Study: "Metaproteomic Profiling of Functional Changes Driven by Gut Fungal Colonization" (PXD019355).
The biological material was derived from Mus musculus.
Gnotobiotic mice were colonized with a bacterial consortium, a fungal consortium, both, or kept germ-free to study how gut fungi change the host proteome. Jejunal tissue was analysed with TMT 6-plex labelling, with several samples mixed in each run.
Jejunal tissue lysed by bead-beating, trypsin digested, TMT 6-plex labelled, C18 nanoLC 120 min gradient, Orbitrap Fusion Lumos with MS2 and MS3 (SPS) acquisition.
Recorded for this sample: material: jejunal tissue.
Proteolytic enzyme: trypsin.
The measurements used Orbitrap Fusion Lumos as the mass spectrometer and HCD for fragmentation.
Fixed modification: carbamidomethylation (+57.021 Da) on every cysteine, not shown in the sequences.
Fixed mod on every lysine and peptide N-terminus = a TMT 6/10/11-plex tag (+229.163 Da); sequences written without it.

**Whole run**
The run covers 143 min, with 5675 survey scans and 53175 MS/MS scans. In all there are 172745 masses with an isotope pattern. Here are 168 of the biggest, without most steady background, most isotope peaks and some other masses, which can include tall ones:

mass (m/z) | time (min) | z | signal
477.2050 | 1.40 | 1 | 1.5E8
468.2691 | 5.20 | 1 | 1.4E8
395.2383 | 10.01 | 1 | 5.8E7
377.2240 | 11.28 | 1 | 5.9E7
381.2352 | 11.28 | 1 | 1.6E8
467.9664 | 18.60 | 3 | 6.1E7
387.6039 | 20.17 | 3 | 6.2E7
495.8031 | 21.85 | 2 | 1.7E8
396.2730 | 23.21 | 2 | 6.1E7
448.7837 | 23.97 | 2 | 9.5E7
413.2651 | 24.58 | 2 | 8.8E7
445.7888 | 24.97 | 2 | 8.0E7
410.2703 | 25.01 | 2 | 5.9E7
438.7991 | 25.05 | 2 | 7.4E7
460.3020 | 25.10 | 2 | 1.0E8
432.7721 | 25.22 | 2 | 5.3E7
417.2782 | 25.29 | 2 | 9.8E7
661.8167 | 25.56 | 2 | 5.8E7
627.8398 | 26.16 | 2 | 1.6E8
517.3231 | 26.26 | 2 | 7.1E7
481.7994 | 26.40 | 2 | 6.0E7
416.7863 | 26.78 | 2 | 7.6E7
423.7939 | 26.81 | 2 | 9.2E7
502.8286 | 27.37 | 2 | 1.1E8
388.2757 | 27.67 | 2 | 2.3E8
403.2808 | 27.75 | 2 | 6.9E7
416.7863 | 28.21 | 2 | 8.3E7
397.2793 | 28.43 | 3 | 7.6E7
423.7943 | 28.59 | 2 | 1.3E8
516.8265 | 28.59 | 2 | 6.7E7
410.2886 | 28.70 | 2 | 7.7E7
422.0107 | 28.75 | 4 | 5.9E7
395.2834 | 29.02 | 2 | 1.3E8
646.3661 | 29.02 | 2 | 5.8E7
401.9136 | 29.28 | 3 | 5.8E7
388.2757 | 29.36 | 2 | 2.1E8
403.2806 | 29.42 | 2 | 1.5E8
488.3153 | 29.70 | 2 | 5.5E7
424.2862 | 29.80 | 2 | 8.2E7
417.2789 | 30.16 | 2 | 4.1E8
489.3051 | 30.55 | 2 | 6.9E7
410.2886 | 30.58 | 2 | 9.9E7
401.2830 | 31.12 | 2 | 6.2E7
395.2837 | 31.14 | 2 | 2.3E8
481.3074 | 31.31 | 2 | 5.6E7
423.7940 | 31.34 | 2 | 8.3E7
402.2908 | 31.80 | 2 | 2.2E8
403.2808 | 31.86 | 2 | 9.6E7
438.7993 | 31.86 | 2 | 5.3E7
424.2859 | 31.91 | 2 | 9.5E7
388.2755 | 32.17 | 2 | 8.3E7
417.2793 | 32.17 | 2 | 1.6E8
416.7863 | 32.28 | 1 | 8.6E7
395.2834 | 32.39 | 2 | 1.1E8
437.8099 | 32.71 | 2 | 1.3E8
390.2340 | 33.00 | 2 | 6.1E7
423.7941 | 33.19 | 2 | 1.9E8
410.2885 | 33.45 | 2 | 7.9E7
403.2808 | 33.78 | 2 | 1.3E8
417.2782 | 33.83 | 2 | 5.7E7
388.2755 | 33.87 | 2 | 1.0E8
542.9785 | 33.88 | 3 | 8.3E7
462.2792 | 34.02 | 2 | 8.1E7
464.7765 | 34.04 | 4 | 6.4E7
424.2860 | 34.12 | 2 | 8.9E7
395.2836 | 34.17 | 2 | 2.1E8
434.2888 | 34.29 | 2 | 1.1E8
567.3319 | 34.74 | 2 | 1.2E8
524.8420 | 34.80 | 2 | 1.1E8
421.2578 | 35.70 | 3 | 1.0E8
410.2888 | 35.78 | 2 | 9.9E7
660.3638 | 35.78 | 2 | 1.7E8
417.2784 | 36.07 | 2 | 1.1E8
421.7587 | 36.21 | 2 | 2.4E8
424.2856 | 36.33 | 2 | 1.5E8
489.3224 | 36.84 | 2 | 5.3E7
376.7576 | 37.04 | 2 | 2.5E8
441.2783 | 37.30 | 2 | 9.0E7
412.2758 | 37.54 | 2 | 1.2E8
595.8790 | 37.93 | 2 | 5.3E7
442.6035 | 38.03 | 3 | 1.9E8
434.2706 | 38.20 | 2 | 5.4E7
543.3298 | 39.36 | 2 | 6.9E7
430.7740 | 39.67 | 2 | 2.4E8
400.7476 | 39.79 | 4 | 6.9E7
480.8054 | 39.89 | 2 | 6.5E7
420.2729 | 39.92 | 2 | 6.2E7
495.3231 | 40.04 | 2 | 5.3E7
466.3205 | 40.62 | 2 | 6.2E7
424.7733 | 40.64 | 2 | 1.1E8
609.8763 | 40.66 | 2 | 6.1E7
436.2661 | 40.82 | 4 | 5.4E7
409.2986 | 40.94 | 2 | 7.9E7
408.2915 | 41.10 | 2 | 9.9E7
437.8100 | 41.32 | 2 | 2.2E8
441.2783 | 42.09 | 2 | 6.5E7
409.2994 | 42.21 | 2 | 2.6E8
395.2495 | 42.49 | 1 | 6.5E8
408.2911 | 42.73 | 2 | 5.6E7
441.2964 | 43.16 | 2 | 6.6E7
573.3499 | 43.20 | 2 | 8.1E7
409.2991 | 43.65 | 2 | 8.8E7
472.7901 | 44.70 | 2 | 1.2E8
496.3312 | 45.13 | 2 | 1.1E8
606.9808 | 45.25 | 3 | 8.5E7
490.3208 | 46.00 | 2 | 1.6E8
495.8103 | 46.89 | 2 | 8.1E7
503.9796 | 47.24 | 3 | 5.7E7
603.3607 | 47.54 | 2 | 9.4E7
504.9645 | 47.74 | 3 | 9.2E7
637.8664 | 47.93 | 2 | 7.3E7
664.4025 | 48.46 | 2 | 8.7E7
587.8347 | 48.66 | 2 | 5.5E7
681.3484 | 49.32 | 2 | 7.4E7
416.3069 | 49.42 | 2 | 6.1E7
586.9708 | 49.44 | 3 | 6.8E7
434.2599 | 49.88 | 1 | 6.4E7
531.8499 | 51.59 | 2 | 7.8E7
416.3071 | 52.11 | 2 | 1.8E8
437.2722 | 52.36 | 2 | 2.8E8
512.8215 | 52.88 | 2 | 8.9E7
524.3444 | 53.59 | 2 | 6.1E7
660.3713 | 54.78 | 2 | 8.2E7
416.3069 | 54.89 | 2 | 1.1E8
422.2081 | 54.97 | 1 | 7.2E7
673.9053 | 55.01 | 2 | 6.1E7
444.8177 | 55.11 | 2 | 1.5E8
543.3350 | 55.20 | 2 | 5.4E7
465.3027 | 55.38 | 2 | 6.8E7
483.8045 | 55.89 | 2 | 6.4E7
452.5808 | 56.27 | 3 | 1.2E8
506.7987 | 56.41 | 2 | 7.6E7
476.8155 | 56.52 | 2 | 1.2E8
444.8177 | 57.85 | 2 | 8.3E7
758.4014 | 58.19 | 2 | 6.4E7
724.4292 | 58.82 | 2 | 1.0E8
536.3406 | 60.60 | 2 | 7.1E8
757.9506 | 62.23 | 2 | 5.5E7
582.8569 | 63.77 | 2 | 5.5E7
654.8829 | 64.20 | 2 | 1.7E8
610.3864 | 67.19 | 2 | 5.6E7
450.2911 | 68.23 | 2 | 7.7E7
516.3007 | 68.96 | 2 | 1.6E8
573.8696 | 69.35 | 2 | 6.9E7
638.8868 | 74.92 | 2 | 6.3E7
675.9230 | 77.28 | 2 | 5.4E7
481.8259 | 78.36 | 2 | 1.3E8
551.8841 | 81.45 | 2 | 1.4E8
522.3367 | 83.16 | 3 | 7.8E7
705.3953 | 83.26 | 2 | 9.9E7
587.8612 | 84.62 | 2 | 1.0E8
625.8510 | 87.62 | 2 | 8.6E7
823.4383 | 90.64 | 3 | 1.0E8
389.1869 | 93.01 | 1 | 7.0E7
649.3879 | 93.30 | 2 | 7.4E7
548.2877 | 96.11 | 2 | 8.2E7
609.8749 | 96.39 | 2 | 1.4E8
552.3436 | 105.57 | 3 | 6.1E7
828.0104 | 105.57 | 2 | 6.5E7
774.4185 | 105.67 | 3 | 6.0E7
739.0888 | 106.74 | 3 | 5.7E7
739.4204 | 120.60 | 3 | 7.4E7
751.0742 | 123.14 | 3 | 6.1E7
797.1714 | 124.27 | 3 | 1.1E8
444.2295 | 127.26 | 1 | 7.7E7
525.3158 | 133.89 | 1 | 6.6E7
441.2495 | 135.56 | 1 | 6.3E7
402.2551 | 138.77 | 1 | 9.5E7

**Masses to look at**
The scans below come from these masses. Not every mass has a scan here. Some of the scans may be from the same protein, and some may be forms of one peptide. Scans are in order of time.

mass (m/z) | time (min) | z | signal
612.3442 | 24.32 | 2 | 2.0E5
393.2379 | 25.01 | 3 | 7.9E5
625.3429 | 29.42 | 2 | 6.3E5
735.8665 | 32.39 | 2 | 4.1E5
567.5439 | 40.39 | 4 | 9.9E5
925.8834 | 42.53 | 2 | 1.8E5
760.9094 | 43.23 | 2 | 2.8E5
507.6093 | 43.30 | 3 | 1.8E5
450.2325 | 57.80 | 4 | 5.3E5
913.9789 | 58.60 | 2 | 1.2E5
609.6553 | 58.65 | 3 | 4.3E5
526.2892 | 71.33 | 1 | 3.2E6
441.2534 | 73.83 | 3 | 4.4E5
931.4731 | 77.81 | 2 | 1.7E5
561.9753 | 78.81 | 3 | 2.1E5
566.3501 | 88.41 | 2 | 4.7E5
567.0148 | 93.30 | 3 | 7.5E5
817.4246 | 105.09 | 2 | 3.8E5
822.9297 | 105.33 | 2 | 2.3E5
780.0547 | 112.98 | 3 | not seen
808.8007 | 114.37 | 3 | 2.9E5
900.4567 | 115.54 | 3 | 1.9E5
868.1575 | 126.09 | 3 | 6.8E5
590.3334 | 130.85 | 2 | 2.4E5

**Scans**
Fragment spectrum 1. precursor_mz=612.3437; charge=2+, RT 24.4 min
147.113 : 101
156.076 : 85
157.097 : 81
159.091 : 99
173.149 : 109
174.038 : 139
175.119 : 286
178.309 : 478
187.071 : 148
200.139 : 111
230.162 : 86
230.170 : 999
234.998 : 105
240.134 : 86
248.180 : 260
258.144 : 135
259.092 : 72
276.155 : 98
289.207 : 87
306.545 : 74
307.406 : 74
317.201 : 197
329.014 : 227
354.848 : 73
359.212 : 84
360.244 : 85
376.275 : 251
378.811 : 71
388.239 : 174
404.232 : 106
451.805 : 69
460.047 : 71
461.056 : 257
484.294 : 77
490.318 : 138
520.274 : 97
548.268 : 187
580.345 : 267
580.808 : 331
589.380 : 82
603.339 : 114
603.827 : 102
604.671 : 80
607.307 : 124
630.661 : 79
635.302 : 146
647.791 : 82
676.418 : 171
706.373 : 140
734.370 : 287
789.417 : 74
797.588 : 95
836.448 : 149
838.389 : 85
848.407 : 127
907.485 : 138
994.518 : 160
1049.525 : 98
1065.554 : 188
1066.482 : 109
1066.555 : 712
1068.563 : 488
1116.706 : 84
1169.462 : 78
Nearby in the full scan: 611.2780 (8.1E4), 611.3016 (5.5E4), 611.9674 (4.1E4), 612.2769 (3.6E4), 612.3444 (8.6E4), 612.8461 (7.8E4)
Putative peptide: SACSVNK
How sure: 0.99
Runners-up: n/a
From: Serine/threonine-protein phosphatase 6 regulatory subunit 3 (Ppp6r3, Q922D4)
Matched peaks: 230.170 (intact tag) | 289.207 (a1+) | 317.201 (b1+) | 360.244 (a2+) | 376.275 (y1+) | 388.239 (b2+) | 490.318 (y2+) | 520.274 (a3+) | 548.268 (b3+) | 589.380 (y3+) | 603.339 (prec-H2O++) | 603.827 (prec-NH3++) | 607.307 (a4+) | 635.302 (b4+) | 676.418 (y4+) | 706.373 (a5+) | 734.370 (b5+) | 836.448 (y5+) | 848.407 (b6+) | 907.485 (y6+)

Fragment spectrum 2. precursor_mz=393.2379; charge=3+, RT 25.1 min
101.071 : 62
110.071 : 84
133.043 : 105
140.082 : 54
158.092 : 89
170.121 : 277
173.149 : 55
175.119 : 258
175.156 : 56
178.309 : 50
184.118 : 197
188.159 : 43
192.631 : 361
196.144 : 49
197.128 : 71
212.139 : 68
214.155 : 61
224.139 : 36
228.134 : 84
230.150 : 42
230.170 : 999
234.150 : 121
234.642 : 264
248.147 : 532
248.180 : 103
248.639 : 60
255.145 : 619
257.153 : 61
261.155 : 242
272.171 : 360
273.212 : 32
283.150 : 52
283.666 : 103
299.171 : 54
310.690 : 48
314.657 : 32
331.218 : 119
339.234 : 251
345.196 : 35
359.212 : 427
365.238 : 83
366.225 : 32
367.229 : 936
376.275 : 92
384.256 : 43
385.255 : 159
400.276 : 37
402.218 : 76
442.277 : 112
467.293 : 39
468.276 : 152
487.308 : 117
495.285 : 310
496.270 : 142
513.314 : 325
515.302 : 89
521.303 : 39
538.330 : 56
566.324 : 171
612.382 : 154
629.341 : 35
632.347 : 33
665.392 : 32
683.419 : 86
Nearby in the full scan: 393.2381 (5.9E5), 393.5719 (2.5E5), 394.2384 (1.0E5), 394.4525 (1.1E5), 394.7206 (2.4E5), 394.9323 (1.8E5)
Putative peptide: HQAVQLPR
How sure: 0.99
Runners-up: n/a
From: Polypyrimidine tract-binding protein 3 (Ptbp3, Q8BHD7)
Matched peaks: 101.071 (imm(Q)) | 110.071 (imm(H)) | 158.092 (y1-NH3+) | 175.119 (y1+) | 184.118 (b1++) | 228.134 (int(VQ)) | 230.170 (intact tag) | 248.147 (b2++) | 255.145 (y2-NH3+) | 272.171 (y2+) | 283.666 (b3++) | 299.171 (int(QAV)) | 339.234 (a1+) | 367.229 (b1+) | 385.255 (y3+) | 467.293 (a2+) | 495.285 (b2+) | 513.314 (y4+) | 538.330 (a3+) | 566.324 (b3+) | 612.382 (y5+) | 665.392 (b4+) | 683.419 (y6+)

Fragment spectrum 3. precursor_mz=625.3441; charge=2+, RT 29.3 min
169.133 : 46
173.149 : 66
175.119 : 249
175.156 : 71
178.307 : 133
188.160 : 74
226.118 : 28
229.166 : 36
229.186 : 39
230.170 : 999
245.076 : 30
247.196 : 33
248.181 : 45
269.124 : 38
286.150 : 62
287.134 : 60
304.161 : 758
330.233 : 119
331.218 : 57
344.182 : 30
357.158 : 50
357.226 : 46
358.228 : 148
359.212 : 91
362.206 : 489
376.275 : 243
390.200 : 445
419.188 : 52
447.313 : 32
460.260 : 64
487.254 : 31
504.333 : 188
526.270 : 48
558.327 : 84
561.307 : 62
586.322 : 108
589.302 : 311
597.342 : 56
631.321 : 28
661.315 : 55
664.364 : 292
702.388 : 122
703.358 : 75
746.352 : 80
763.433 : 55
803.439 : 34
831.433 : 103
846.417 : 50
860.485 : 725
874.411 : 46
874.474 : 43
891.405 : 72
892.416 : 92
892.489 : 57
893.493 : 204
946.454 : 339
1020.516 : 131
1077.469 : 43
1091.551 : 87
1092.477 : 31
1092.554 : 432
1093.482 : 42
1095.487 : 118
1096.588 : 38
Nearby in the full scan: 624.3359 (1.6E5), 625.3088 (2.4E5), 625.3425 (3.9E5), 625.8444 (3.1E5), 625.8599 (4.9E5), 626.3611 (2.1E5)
Putative peptide: CPVGCAK
How sure: 0.70
Runners-up: CPVCGAK (0.25)
The order of two neighbouring residues is in doubt.
From: Metallothionein-2 (Mt2, P02798), if the peptide is right
Matched peaks for the first candidate: 230.170 (intact tag) | 362.206 (a1+) | 376.275 (y1+) | 390.200 (b1+) | 447.313 (y2+) | 487.254 (b2+) | 558.327 (a3+) | 586.322 (b3+) | 664.364 (y4+) | 763.433 (y5+) | 846.417 (a6+) | 860.485 (y6+) | 874.411 (b6+)

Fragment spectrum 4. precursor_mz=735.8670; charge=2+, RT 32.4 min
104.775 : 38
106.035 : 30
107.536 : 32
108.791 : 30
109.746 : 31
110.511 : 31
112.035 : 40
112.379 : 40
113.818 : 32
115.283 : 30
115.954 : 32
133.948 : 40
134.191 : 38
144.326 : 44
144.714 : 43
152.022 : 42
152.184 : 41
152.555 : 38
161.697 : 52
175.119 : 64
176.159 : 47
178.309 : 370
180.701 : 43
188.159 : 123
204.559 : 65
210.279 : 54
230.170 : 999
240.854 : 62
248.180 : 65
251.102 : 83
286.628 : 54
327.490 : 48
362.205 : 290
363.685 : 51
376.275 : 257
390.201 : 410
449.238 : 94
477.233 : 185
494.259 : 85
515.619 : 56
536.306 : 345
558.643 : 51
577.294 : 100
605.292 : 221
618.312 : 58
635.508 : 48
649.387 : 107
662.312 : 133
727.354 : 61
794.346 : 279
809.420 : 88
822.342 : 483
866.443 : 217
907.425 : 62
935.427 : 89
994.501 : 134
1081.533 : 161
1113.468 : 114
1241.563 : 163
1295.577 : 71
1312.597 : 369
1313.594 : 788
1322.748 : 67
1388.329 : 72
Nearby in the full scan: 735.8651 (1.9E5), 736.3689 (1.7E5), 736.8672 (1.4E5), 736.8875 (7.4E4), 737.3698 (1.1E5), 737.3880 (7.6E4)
Putative peptide: CSQGCICK
How sure: 0.99
Runners-up: n/a
From: Metallothionein-2 (Mt2, P02798)
Matched peaks: 230.170 (intact tag) | 362.205 (a1+) | 376.275 (y1+) | 390.201 (b1+) | 449.238 (a2+) | 477.233 (b2+) | 536.306 (y2+) | 577.294 (a3+) | 605.292 (b3+) | 649.387 (y3+) | 662.312 (b4+) | 727.354 (prec-NH3++) | 794.346 (a5+) | 809.420 (y4+) | 822.342 (b5+) | 866.443 (y5+) | 935.427 (b6+) | 994.501 (y6+) | 1081.533 (y7+)

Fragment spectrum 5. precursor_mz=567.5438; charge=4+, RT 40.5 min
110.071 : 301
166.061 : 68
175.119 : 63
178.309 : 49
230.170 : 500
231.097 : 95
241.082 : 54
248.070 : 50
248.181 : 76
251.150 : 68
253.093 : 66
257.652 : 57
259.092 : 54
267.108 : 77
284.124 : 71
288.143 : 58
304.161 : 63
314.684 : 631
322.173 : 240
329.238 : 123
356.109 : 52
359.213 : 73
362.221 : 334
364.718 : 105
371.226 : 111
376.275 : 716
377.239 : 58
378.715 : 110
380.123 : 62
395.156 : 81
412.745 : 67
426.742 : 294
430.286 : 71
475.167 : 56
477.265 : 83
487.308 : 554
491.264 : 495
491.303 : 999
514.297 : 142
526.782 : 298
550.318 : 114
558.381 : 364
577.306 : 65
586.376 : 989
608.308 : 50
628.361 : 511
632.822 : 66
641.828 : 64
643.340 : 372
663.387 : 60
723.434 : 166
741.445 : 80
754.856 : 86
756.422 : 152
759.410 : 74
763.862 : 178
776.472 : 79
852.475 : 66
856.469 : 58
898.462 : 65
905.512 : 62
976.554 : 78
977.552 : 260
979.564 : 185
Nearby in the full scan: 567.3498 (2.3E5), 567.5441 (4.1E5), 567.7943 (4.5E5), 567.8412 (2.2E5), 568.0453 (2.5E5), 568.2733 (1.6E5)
Putative peptide: VTGVHEEATEEDIHDK
How sure: 0.99
Runners-up: n/a
From: RNA-binding protein 8A (Rbm8a, Q9CWZ3)
Matched peaks: 110.071 (imm(H)) | 230.170 (intact tag) | 231.097 (int(TE)) | 241.082 (int(EE-H2O)) | 251.150 (int(IH)) | 253.093 (int(HD)) | 259.092 (int(EE)) | 267.108 (int(HE)) | 314.684 (y3++) | 329.238 (b1+) | 362.221 (b5++) | 371.226 (y4++) | 376.275 (y1+) | 426.742 (b6++) | 430.286 (b2+) | 475.167 (int(TEED)) | 487.308 (b3+) | 491.264 (b7++) | 491.303 (y2+) | 526.782 (b8++) | 558.381 (a4+) | 577.306 (b9++) | 586.376 (b4+) | 608.308 (y8++) | 628.361 (y3+) | 632.822 (b10-H2O++) | 641.828 (b10++) | 723.434 (b5+) | 741.445 (y4+) | 754.856 (b12-H2O++) | 763.862 (b12++) | 852.475 (b6+) | 856.469 (y5+)

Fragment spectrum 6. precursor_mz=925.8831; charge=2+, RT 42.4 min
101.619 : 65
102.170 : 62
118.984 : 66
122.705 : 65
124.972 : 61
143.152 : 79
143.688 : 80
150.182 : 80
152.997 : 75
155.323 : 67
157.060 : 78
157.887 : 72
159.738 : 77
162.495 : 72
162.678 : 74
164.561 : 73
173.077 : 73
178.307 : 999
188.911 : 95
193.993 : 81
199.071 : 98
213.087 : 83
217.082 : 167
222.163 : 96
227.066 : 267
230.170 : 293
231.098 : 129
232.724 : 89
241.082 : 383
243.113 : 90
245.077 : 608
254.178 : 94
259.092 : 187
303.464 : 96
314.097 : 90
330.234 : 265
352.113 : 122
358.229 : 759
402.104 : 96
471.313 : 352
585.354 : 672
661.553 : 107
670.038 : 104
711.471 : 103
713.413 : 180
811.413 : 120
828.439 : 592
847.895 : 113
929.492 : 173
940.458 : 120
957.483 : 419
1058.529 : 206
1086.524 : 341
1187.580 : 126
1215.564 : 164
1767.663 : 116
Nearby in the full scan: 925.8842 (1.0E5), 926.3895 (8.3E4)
Putative peptide: QINQDEEEEEDED
How sure: 0.99
Runners-up: n/a
From: Large ribosomal subunit protein eL22 (Rpl22, P67984)
Matched peaks: 230.170 (intact tag) | 231.098 (int(EE-CO)) | 241.082 (int(EE-H2O)) | 245.077 (y2-H2O+) | 259.092 (int(EE)) | 330.234 (a1+) | 358.229 (b1+) | 471.313 (b2+) | 585.354 (b3+) | 713.413 (b4+) | 811.413 (b5-NH3+) | 828.439 (b5+) | 929.492 (a6+) | 940.458 (b6-NH3+) | 957.483 (b6+) | 1058.529 (a7+) | 1086.524 (b7+) | 1187.580 (a8+) | 1215.564 (b8+)

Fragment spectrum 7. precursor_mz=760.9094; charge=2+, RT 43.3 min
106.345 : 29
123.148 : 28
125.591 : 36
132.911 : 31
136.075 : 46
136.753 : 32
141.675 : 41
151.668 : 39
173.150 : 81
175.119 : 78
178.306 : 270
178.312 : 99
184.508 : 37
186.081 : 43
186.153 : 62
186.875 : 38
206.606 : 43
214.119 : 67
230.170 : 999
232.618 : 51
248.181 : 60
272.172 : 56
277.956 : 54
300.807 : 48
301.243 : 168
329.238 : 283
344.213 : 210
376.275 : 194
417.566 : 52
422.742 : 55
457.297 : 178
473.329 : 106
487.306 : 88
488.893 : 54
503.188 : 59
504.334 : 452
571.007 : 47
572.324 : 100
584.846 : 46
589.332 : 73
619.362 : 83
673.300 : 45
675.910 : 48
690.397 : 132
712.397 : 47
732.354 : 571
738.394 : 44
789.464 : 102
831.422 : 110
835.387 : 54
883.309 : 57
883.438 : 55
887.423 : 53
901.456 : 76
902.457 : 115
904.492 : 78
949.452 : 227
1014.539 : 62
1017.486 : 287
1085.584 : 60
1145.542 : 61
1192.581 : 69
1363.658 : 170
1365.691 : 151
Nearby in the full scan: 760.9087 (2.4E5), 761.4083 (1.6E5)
Putative peptide: VQCDVADQK
How sure: 0.99
Runners-up: n/a
From: 15-hydroxyprostaglandin dehydrogenase [NAD(+)] (Hpgd, Q8VCC1)
Matched peaks: 230.170 (intact tag) | 301.243 (a1+) | 329.238 (b1+) | 376.275 (y1+) | 457.297 (b2+) | 487.306 (y2-NH3+) | 503.188 (int(QCDV)) | 504.334 (y2+) | 589.332 (a3+) | 619.362 (y3+) | 690.397 (y4+) | 732.354 (b4+) | 789.464 (y5+) | 831.422 (b5+) | 902.457 (b6+) | 904.492 (y6+) | 1017.486 (b7+) | 1145.542 (b8+) | 1192.581 (y8+)

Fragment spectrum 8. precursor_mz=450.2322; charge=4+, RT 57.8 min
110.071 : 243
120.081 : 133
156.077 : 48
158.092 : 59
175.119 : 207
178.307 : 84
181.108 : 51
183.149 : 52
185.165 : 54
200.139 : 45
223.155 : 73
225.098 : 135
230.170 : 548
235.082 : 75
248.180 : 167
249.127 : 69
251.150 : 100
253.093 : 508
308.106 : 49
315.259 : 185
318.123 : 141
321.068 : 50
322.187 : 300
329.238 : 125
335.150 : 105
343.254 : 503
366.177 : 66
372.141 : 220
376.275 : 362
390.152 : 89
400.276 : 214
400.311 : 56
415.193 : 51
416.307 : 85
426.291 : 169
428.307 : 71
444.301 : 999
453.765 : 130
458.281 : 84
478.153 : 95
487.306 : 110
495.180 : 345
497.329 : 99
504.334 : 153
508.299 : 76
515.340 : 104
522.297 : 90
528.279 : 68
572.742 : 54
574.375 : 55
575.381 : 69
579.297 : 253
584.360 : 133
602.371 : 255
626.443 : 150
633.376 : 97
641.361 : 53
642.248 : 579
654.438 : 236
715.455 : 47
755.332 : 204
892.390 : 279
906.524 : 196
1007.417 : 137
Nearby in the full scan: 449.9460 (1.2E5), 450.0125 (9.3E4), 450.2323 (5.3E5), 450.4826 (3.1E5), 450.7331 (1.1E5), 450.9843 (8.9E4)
Putative peptide: LTPIHDHIFCCR
How sure: 0.99
Runners-up: n/a
From: Proteasome subunit beta type-6 (Psmb6, Q60692)
Matched peaks: 110.071 (imm(H)) | 120.081 (imm(F)) | 158.092 (y1-NH3+) | 175.119 (y1+) | 223.155 (int(IH-CO)) | 225.098 (int(HD-CO)) | 230.170 (intact tag) | 251.150 (int(IH)) | 253.093 (int(HD)) | 308.106 (int(FC)) | 315.259 (a1+) | 318.123 (y2-NH3+) | 321.068 (int(CC)) | 335.150 (y2+) | 343.254 (b1+) | 366.177 (int(IHD)) | 390.152 (int(HDH)) | 416.307 (a2+) | 426.291 (b2-H2O+) | 444.301 (b2+) | 453.765 (b6++) | 478.153 (y3-NH3+) | 495.180 (y3+) | 522.297 (b7++) | 572.742 (y8++) | 626.443 (a4+) | 642.248 (y4+) | 654.438 (b4+) | 755.332 (y5+) | 892.390 (y6+) | 906.524 (b6+) | 1007.417 (y7+)

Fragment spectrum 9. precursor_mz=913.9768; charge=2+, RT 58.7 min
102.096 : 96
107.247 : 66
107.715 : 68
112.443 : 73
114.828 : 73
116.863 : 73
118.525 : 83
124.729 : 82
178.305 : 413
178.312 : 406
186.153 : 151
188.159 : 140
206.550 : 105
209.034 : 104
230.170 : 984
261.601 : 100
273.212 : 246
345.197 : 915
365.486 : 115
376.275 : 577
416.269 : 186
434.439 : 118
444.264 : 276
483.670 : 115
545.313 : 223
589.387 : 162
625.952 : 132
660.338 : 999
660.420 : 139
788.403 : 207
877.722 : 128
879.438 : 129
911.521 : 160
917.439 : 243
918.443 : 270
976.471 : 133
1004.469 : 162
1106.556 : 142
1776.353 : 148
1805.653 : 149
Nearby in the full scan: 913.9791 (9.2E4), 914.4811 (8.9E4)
Putative peptide: DVTDQESYANVK
How sure: 0.99
Runners-up: n/a
From: Ras-related protein Rab-1B (Rab1b, Q9D1G1)
Matched peaks: 230.170 (intact tag) | 345.197 (b1+) | 376.275 (y1+) | 416.269 (a2+) | 444.264 (b2+) | 545.313 (b3+) | 589.387 (y3+) | 660.338 (b4+) | 660.420 (y4+) | 788.403 (b5+) | 917.439 (b6+) | 918.443 (b6+ 13C) | 976.471 (a7+) | 1004.469 (b7+)

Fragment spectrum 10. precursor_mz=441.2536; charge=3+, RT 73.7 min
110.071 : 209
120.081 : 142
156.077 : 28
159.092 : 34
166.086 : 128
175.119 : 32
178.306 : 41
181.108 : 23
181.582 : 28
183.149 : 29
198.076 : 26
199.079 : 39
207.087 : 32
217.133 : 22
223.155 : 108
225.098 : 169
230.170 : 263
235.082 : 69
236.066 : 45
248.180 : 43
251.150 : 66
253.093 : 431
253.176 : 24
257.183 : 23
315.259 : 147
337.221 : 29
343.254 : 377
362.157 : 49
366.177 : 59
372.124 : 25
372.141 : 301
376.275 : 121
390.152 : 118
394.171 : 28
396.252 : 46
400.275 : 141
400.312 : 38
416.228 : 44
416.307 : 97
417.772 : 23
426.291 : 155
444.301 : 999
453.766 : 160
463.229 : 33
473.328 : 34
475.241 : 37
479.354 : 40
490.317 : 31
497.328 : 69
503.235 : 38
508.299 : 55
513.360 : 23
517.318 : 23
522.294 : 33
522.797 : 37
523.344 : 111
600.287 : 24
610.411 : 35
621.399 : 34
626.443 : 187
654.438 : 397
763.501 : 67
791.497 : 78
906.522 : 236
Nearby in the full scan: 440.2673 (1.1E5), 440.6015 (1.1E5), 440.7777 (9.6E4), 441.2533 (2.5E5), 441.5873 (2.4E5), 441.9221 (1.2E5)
Against scan 8, the neutral mass is about 476.16 Da lighter. The peaks in common include that scan's b1+, b2+, b4+, b6+, b6++ and b7++. Moved by the same mass: that scan's y4+ to 166.086 (y1+ here), y6+ to 416.228 (y3+ here).
Putative peptide: LTPIHDHIF
How sure: 0.99
Runners-up: n/a
From: Proteasome subunit beta type-6 (Psmb6, Q60692)
Matched peaks: 110.071 (imm(H)) | 120.081 (imm(F)) | 166.086 (y1+) | 223.155 (int(IH-CO)) | 225.098 (int(HD-CO)) | 230.170 (intact tag) | 251.150 (int(IH)) | 253.093 (int(HD)) | 315.259 (a1+) | 343.254 (b1+) | 366.177 (int(IHD)) | 390.152 (int(HDH)) | 396.252 (b5++) | 416.228 (y3+) | 416.307 (a2+) | 426.291 (b2-H2O+) | 444.301 (b2+) | 453.766 (b6++) | 463.229 (int(PIHD)) | 503.235 (int(IHDH)) | 513.360 (a3+) | 522.294 (b7++) | 522.797 (b7++ 13C) | 523.344 (b3-H2O+) | 600.287 (int(PIHDH)) | 626.443 (a4+) | 654.438 (b4+) | 763.501 (a5+) | 791.497 (b5+) | 906.522 (b6+)

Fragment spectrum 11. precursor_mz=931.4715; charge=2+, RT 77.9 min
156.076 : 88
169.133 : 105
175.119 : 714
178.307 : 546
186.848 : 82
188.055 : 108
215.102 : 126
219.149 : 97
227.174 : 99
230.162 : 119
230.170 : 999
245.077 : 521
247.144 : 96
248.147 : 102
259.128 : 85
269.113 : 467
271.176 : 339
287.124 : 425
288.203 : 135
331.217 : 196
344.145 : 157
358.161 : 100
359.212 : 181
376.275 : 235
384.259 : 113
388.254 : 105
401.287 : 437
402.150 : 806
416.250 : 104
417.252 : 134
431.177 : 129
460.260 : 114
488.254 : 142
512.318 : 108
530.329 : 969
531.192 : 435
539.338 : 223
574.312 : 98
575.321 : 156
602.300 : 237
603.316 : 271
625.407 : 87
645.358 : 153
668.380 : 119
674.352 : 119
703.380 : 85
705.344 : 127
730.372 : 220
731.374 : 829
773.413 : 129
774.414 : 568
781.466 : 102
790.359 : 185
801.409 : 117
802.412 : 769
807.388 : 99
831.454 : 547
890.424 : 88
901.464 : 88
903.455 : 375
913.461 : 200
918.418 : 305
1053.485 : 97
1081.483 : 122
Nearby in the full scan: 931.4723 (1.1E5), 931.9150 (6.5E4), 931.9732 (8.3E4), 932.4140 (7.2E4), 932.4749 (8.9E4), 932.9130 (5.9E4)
Putative peptide: EENMGQYIEYK
How sure: 0.90
Runners-up: n/a
From: 15-hydroxyprostaglandin dehydrogenase [NAD(+)] (Hpgd, Q8VCC1)
Matched peaks: 230.170 (intact tag) | 331.217 (a1+) | 359.212 (b1+) | 376.275 (y1+) | 460.260 (a2+) | 488.254 (b2+) | 539.338 (y2+) | 602.300 (b3+) | 668.380 (y3+) | 781.466 (y4+) | 790.359 (b5+) | 890.424 (a6+) | 918.418 (b6+) | 1053.485 (a7+) | 1081.483 (b7+)

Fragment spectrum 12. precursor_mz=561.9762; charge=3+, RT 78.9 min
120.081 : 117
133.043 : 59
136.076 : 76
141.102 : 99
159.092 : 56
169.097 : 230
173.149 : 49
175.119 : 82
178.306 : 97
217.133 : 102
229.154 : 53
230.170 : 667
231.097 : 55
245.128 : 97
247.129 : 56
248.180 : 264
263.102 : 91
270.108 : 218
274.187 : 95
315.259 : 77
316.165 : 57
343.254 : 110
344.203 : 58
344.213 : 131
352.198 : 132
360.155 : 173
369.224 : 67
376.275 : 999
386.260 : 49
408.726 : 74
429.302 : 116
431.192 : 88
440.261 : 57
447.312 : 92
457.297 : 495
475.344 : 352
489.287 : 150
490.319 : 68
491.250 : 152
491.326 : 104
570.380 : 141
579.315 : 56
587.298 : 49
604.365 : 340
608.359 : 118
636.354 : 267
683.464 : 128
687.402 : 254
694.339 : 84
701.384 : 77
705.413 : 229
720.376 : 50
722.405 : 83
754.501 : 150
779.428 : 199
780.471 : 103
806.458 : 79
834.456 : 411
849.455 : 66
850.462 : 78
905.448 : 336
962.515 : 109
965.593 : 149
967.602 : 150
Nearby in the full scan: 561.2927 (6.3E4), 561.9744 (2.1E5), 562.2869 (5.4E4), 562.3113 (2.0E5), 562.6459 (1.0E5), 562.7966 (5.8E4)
Putative peptide: NLFTEAGCSVK
How sure: 0.99
Runners-up: n/a
From: Polypyrimidine tract-binding protein 3 (Ptbp3, Q8BHD7)
Matched peaks: 120.081 (imm(F)) | 133.043 (imm(C(cam))) | 230.170 (intact tag) | 344.213 (b1+) | 376.275 (y1+) | 429.302 (a2+) | 457.297 (b2+) | 475.344 (y2+) | 491.250 (int(LFTE)) | 604.365 (b3+) | 687.402 (b4-H2O+) | 705.413 (b4+) | 722.405 (y4+) | 779.428 (y5+) | 806.458 (a5+) | 834.456 (b5+) | 850.462 (y6+) | 962.515 (b7+)
Likely also present: INLIAPPR [z=2] - 175.119 (y1+) | 369.224 (y3+) | 440.261 (y4+) | 570.380 (b3+) | 683.464 (b4+) | 754.501 (b5+) | 780.471 (y7+)

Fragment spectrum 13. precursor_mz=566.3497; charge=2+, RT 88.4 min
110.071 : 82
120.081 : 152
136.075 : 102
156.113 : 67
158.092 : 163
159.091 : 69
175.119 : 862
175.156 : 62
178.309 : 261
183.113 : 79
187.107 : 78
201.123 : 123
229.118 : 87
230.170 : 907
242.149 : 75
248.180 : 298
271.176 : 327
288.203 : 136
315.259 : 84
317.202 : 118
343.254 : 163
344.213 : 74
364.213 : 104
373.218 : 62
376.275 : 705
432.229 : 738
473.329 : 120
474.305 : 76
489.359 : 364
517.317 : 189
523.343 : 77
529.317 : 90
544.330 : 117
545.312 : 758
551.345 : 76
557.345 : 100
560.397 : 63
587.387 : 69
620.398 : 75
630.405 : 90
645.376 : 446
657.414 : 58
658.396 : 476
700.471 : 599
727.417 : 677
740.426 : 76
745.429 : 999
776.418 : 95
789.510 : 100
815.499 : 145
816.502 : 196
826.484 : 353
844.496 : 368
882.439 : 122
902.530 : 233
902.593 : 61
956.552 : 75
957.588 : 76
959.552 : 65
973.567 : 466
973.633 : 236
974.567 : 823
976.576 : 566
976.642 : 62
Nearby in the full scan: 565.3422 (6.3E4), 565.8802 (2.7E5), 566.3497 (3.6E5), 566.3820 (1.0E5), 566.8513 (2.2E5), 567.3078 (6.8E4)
Putative peptide: SDLISVLR
How sure: 0.99
Runners-up: n/a
From: Probable ATP-dependent RNA helicase DDX5 (Ddx5, Q61656) (or a close relative)
Matched peaks: 158.092 (y1-NH3+) | 175.119 (y1+) | 183.113 (int(IS-H2O)) | 187.107 (int(SV)) | 201.123 (int(IS)) | 229.118 (int(DL)) | 230.170 (intact tag) | 271.176 (y2-NH3+) | 288.203 (y2+) | 317.202 (b1+) | 432.229 (b2+) | 474.305 (y4+) | 517.317 (a3+) | 545.312 (b3+) | 557.345 (prec-H2O++) | 587.387 (y5+) | 630.405 (a4+) | 658.396 (b4+) | 700.471 (y6+) | 727.417 (b5-H2O+) | 745.429 (b5+) | 815.499 (y7+) | 816.502 (a6+) | 826.484 (b6-H2O+) | 844.496 (b6+) | 957.588 (b7+)

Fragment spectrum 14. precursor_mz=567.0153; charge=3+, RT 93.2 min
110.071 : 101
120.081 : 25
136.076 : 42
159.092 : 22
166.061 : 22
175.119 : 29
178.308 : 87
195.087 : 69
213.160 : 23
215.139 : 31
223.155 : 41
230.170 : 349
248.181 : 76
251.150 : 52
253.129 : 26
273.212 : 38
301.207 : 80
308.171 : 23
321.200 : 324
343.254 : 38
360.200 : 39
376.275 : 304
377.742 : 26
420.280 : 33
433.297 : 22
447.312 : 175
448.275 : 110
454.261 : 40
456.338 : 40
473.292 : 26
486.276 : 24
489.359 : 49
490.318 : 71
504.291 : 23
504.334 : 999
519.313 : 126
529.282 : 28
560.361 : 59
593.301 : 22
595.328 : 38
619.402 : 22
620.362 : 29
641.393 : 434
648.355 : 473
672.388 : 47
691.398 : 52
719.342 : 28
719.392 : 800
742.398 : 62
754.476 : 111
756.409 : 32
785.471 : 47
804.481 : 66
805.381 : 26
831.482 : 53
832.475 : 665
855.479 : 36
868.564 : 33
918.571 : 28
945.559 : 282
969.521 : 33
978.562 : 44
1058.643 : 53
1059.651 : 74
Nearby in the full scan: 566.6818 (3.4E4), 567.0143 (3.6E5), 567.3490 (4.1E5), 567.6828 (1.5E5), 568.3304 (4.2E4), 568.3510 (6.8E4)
Putative peptide: AFAEALLLHGAK
How sure: 0.99
Runners-up: n/a
From: 15-hydroxyprostaglandin dehydrogenase [NAD(+)] (Hpgd, Q8VCC1)
Matched peaks: 110.071 (imm(H)) | 120.081 (imm(F)) | 195.087 (int(HG)) | 223.155 (int(LH-CO)) | 230.170 (intact tag) | 251.150 (int(LH)) | 273.212 (a1+) | 301.207 (b1+) | 308.171 (int(LHG)) | 321.200 (y4++) | 376.275 (y1+) | 377.742 (y5++) | 420.280 (a2+) | 447.312 (y2+) | 448.275 (b2+) | 504.334 (y3+) | 519.313 (b3+) | 620.362 (a4+) | 641.393 (y4+) | 648.355 (b4+) | 691.398 (a5+) | 719.392 (b5+) | 754.476 (y5+) | 804.481 (a6+) | 832.475 (b6+) | 945.559 (b7+) | 1058.643 (b8+)

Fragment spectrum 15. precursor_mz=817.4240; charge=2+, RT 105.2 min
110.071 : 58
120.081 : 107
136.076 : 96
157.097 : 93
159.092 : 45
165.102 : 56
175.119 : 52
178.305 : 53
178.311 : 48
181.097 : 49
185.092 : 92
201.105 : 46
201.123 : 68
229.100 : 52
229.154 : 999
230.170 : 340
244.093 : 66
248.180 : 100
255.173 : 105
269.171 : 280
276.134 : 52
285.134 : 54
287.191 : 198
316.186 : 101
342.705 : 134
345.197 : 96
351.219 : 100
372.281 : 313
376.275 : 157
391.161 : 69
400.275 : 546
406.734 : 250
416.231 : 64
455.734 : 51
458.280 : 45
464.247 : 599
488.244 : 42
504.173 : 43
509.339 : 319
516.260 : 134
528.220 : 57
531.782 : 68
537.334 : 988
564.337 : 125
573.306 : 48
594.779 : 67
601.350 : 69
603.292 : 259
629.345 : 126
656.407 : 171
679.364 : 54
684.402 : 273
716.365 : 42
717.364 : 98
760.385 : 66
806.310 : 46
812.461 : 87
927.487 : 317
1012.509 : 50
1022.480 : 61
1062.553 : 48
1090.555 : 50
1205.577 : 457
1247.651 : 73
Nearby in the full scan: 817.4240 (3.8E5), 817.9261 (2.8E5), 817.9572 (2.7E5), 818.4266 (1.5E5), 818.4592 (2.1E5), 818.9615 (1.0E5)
Putative peptide: GIHFQDYDISPL
How sure: 0.99
Runners-up: n/a
From: 15-hydroxyprostaglandin dehydrogenase [NAD(+)] (Hpgd, Q8VCC1)
Matched peaks: 110.071 (imm(H)) | 120.081 (imm(F)) | 136.076 (imm(Y)) | 157.097 (int(SP-CO)) | 185.092 (int(SP)) | 201.123 (int(IS)) | 229.154 (y2+) | 230.170 (intact tag) | 244.093 (int(QD)) | 276.134 (int(FQ)) | 285.134 (int(HF)) | 287.191 (b1+) | 316.186 (y3+) | 372.281 (a2+) | 391.161 (int(FQD)) | 400.275 (b2+) | 455.734 (b6-NH3++) | 464.247 (b6++) | 509.339 (a3+) | 528.220 (int(HFQD)) | 537.334 (b3+) | 594.779 (b8-NH3++) | 603.292 (b8++) | 656.407 (a4+) | 684.402 (b4+) | 812.461 (b5+) | 927.487 (b6+) | 1062.553 (a7+) | 1090.555 (b7+) | 1205.577 (b8+)

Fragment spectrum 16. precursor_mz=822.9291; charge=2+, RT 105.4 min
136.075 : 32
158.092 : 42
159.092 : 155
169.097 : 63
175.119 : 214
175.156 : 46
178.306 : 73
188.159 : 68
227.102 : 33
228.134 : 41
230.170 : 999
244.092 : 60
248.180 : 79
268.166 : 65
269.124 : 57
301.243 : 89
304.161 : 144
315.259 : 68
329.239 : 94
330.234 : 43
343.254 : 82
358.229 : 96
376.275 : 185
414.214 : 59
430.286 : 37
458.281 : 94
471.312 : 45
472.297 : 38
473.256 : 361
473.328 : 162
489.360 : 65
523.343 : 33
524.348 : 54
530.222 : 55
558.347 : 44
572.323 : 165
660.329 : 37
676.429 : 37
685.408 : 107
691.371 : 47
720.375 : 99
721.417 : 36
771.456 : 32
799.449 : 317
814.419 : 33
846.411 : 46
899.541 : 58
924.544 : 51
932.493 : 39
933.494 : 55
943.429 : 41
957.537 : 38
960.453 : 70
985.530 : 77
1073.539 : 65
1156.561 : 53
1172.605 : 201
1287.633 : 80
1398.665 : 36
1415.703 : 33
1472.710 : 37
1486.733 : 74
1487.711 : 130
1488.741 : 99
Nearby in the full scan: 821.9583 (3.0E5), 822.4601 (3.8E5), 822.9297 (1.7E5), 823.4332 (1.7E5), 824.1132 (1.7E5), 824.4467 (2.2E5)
Putative peptide: QDVLNWLNEER
How sure: 0.99
Runners-up: n/a
From: Serine/threonine-protein phosphatase 6 regulatory subunit 3 (Ppp6r3, Q922D4)
Matched peaks: 158.092 (y1-NH3+) | 159.092 (imm(W)) | 175.119 (y1+) | 230.170 (intact tag) | 304.161 (y2+) | 330.234 (a1+) | 358.229 (b1+) | 414.214 (int(LNW)) | 473.256 (b2+) | 530.222 (y4-NH3+) | 572.323 (b3+) | 660.329 (y5+) | 685.408 (b4+) | 771.456 (a5+) | 799.449 (b5+) | 814.419 (prec-NH3++) | 846.411 (y6+) | 943.429 (y7-NH3+) | 957.537 (a6+) | 960.453 (y7+) | 985.530 (b6+) | 1073.539 (y8+) | 1172.605 (y9+) | 1287.633 (y10+)

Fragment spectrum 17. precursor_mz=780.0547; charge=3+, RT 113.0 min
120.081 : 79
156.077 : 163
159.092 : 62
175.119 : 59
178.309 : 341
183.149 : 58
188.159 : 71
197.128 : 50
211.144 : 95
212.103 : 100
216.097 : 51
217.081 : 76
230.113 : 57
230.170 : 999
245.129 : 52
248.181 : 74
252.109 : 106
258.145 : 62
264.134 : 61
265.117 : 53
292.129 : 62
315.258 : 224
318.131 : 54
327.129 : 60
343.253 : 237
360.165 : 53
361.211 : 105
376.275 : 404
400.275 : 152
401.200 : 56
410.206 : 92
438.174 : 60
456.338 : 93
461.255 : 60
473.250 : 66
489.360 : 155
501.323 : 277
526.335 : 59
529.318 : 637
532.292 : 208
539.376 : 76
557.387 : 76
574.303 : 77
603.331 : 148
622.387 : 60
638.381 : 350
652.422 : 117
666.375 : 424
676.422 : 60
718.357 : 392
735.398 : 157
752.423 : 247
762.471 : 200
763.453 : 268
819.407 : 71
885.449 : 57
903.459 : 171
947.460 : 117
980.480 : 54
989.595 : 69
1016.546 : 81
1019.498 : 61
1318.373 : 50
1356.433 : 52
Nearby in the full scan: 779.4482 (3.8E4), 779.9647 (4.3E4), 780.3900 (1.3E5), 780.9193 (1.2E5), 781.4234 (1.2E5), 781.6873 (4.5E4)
Putative peptide: SGSAADTQAVADAVTYQLGFH
How sure: 0.90
Runners-up: n/a
From: Proteasome subunit beta type-6 (Psmb6, Q60692)
Matched peaks: 120.081 (imm(F)) | 156.077 (y1+) | 230.170 (intact tag) | 360.165 (y3+) | 461.255 (b3+) | 473.250 (y4+) | 532.292 (b4+) | 603.331 (b5+) | 718.357 (b6+) | 819.407 (b7+) | 947.460 (b8+)

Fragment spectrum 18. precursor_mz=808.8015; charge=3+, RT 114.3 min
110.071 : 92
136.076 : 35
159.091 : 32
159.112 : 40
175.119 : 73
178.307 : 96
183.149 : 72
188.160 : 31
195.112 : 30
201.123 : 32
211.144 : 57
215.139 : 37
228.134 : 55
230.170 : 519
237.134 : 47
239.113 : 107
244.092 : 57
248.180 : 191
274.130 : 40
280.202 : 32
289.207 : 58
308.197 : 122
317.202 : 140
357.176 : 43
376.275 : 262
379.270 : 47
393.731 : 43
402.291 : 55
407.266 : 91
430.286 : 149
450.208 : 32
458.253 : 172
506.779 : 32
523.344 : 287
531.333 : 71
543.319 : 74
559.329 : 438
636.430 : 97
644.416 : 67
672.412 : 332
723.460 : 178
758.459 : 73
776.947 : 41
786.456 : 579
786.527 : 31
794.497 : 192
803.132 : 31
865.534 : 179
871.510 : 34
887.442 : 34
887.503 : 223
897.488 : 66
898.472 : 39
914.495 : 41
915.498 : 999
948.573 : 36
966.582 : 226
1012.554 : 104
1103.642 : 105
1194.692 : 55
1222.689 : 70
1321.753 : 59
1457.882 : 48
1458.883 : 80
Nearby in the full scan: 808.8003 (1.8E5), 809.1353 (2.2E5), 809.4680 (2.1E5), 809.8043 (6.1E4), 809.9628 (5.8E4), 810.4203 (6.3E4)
Putative peptide: SIELNEPPLVHTAASLFK
How sure: 0.99
Runners-up: n/a
From: Proteasome subunit beta type-6 (Psmb6, Q60692)
Matched peaks: 110.071 (imm(H)) | 183.149 (int(PL-CO)) | 195.112 (int(PP)) | 201.123 (int(SL)) | 211.144 (int(PL)) | 228.134 (int(LN)) | 230.170 (intact tag) | 237.134 (int(VH)) | 239.113 (int(HT)) | 244.092 (int(NE)) | 289.207 (a1+) | 308.197 (int(PPL)) | 317.202 (b1+) | 357.176 (int(ELN)) | 376.275 (y1+) | 402.291 (a2+) | 407.266 (int(PPLV)) | 430.286 (b2+) | 523.344 (y2+) | 531.333 (a3+) | 543.319 (y8-H2O++) | 559.329 (b3+) | 636.430 (y3+) | 644.416 (a4+) | 672.412 (b4+) | 723.460 (y4+) | 758.459 (a5+) | 786.456 (b5+) | 794.497 (y5+) | 803.132 (prec-NH3+++) | 865.534 (y6+) | 887.503 (a6+) | 897.488 (b6-H2O+) | 898.472 (b6-NH3+) | 915.498 (b6+) | 948.573 (y7-H2O+) | 966.582 (y7+) | 1012.554 (b7+) | 1103.642 (y8+) | 1194.692 (a9+) | 1222.689 (b9+) | 1321.753 (b10+)

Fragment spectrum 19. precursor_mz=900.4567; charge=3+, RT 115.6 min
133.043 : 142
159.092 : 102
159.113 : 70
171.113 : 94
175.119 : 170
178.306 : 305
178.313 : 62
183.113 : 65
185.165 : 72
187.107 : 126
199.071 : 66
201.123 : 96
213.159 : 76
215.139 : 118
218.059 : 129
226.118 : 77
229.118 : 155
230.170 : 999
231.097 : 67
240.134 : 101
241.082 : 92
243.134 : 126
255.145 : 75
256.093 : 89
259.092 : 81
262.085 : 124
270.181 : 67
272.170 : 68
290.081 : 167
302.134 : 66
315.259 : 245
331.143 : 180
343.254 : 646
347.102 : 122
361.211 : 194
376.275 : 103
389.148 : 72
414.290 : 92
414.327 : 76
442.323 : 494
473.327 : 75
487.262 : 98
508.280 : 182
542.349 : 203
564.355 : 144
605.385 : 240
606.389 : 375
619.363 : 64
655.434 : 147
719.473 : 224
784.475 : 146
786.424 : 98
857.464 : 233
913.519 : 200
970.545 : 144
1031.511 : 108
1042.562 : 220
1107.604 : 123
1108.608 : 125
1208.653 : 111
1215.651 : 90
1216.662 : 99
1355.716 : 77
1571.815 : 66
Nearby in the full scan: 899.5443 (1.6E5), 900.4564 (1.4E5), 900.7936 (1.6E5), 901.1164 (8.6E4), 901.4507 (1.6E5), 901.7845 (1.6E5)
Putative peptide: no reliable match
Part of the spectrum fits: IAQLEEELEEEQGNTELINDR [z=3] - 175.119 (y1+) | 414.290 (b2+) | 542.349 (b3+) | 655.434 (b4+) | 784.475 (b5+) | 913.519 (b6+) | 1031.511 (y9+) | 1042.562 (b7+)

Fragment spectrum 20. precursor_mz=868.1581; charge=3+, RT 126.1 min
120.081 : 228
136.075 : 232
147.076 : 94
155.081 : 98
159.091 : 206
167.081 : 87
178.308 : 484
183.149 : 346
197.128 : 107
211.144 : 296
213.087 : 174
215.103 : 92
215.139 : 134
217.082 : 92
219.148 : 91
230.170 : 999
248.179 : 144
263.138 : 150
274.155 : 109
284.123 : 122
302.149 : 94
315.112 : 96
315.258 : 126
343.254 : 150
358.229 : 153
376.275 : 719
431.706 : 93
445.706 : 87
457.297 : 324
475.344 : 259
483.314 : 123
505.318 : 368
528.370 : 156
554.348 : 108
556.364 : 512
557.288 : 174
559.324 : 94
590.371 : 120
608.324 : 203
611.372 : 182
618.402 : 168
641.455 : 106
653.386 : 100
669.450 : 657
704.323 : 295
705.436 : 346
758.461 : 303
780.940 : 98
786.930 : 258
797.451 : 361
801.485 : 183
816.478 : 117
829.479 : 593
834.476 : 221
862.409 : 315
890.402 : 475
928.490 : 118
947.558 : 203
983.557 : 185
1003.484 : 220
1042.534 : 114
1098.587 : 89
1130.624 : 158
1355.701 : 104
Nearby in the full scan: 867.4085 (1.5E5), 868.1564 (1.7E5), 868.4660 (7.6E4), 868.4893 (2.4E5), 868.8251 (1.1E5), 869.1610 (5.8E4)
Putative peptide: LNVICPGFVDTPILESIEK
How sure: 0.99
Runners-up: n/a
From: 15-hydroxyprostaglandin dehydrogenase [NAD(+)] (Hpgd, Q8VCC1)
Matched peaks: 120.081 (imm(F)) | 230.170 (intact tag) | 302.149 (int(PGF)) | 315.112 (int(CPG)) | 315.258 (a1+) | 343.254 (b1+) | 376.275 (y1+) | 457.297 (b2+) | 505.318 (y2+) | 528.370 (a3+) | 556.364 (b3+) | 618.402 (y3+) | 641.455 (a4+) | 653.386 (int(PILESI)) | 669.450 (b4+) | 705.436 (y4+) | 801.485 (a5+) | 829.479 (b5+) | 834.476 (y5+) | 947.558 (y6+) | 983.557 (b7+) | 1130.624 (b8+)

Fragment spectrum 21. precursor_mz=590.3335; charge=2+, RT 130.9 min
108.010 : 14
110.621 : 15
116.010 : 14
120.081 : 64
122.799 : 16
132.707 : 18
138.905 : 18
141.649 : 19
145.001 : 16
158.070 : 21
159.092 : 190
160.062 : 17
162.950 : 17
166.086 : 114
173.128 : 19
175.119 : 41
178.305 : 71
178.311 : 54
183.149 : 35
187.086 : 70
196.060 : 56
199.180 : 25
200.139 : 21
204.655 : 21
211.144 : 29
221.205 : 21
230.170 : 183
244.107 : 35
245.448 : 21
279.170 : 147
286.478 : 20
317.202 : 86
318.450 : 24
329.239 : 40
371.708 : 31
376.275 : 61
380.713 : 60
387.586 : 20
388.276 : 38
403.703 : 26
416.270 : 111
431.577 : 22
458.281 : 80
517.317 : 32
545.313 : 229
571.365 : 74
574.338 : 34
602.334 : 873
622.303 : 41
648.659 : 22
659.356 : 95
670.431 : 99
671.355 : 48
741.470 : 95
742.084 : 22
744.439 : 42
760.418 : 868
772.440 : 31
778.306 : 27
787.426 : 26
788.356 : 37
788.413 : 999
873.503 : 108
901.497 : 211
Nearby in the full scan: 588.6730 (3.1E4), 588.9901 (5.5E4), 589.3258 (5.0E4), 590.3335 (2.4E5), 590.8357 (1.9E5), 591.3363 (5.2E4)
Putative peptide: SVEGWILF
How sure: 0.99
Runners-up: n/a
From: RNA-binding protein 8A (Rbm8a, Q9CWZ3)
Matched peaks: 120.081 (imm(F)) | 159.092 (imm(W)) | 166.086 (y1+) | 230.170 (intact tag) | 244.107 (int(GW)) | 279.170 (y2+) | 317.202 (b1+) | 388.276 (a2+) | 416.270 (b2+) | 517.317 (a3+) | 545.313 (b3+) | 574.338 (a4+) | 602.334 (b4+) | 760.418 (a5+) | 788.413 (b5+) | 873.503 (a6+) | 901.497 (b6+)

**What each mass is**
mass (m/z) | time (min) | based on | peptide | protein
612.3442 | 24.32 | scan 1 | SACSVNK | Ppp6r3
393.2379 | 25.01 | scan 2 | HQAVQLPR | Ptbp3
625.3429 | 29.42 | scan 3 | CPVGCAK (uncertain) | Mt2, if the peptide is right
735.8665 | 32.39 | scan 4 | CSQGCICK | Mt2
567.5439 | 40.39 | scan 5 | VTGVHEEATEEDIHDK | Rbm8a
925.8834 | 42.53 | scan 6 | QINQDEEEEEDED | Rpl22
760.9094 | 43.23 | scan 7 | VQCDVADQK | Hpgd
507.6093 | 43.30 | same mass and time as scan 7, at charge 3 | VQCDVADQK | Hpgd
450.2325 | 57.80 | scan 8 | LTPIHDHIFCCR | Psmb6
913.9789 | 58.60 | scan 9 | DVTDQESYANVK | Rab1b
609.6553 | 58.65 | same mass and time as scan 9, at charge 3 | DVTDQESYANVK | Rab1b
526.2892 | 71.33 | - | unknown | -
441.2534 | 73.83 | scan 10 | LTPIHDHIF | Psmb6
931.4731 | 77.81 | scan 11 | EENMGQYIEYK | Hpgd
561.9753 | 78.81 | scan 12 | NLFTEAGCSVK | Ptbp3
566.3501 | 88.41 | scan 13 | SDLISVLR | Ddx5 (or a close relative)
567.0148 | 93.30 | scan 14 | AFAEALLLHGAK | Hpgd
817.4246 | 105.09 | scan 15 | GIHFQDYDISPL | Hpgd
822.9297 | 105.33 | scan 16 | QDVLNWLNEER | Ppp6r3
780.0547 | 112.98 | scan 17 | SGSAADTQAVADAVTYQLGFH | Psmb6
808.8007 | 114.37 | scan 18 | SIELNEPPLVHTAASLFK | Psmb6
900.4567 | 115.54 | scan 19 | unknown | -
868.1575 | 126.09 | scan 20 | LNVICPGFVDTPILESIEK | Hpgd
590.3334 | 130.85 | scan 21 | SVEGWILF | Rbm8a

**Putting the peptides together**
- Scans 1 and 16: 2 peptides of Serine/threonine-protein phosphatase 6 regulatory subunit 3 (Ppp6r3, Q922D4). These scans cover residues 180-190 and 297-303 of its 844 residues.
- Scans 2 and 12: 2 peptides of Polypyrimidine tract-binding protein 3 (Ptbp3, Q8BHD7). These scans cover residues 403-410 and 464-474 of its 523 residues.
- Scans 5 and 21: 2 peptides of RNA-binding protein 8A (Rbm8a, Q9CWZ3). These scans cover residues 69-92 of its 174 residues.
- Scans 7, 11, 14, 15 and 20: 5 peptides of 15-hydroxyprostaglandin dehydrogenase [NAD(+)] (Hpgd, Q8VCC1). These scans cover residues 20-31, 61-69, 178-207 and 250-261 of its 269 residues.
- Scans 8, 10, 17 and 18: 4 peptides of Proteasome subunit beta type-6 (Psmb6, Q60692). These scans cover residues 67-117 of its 238 residues.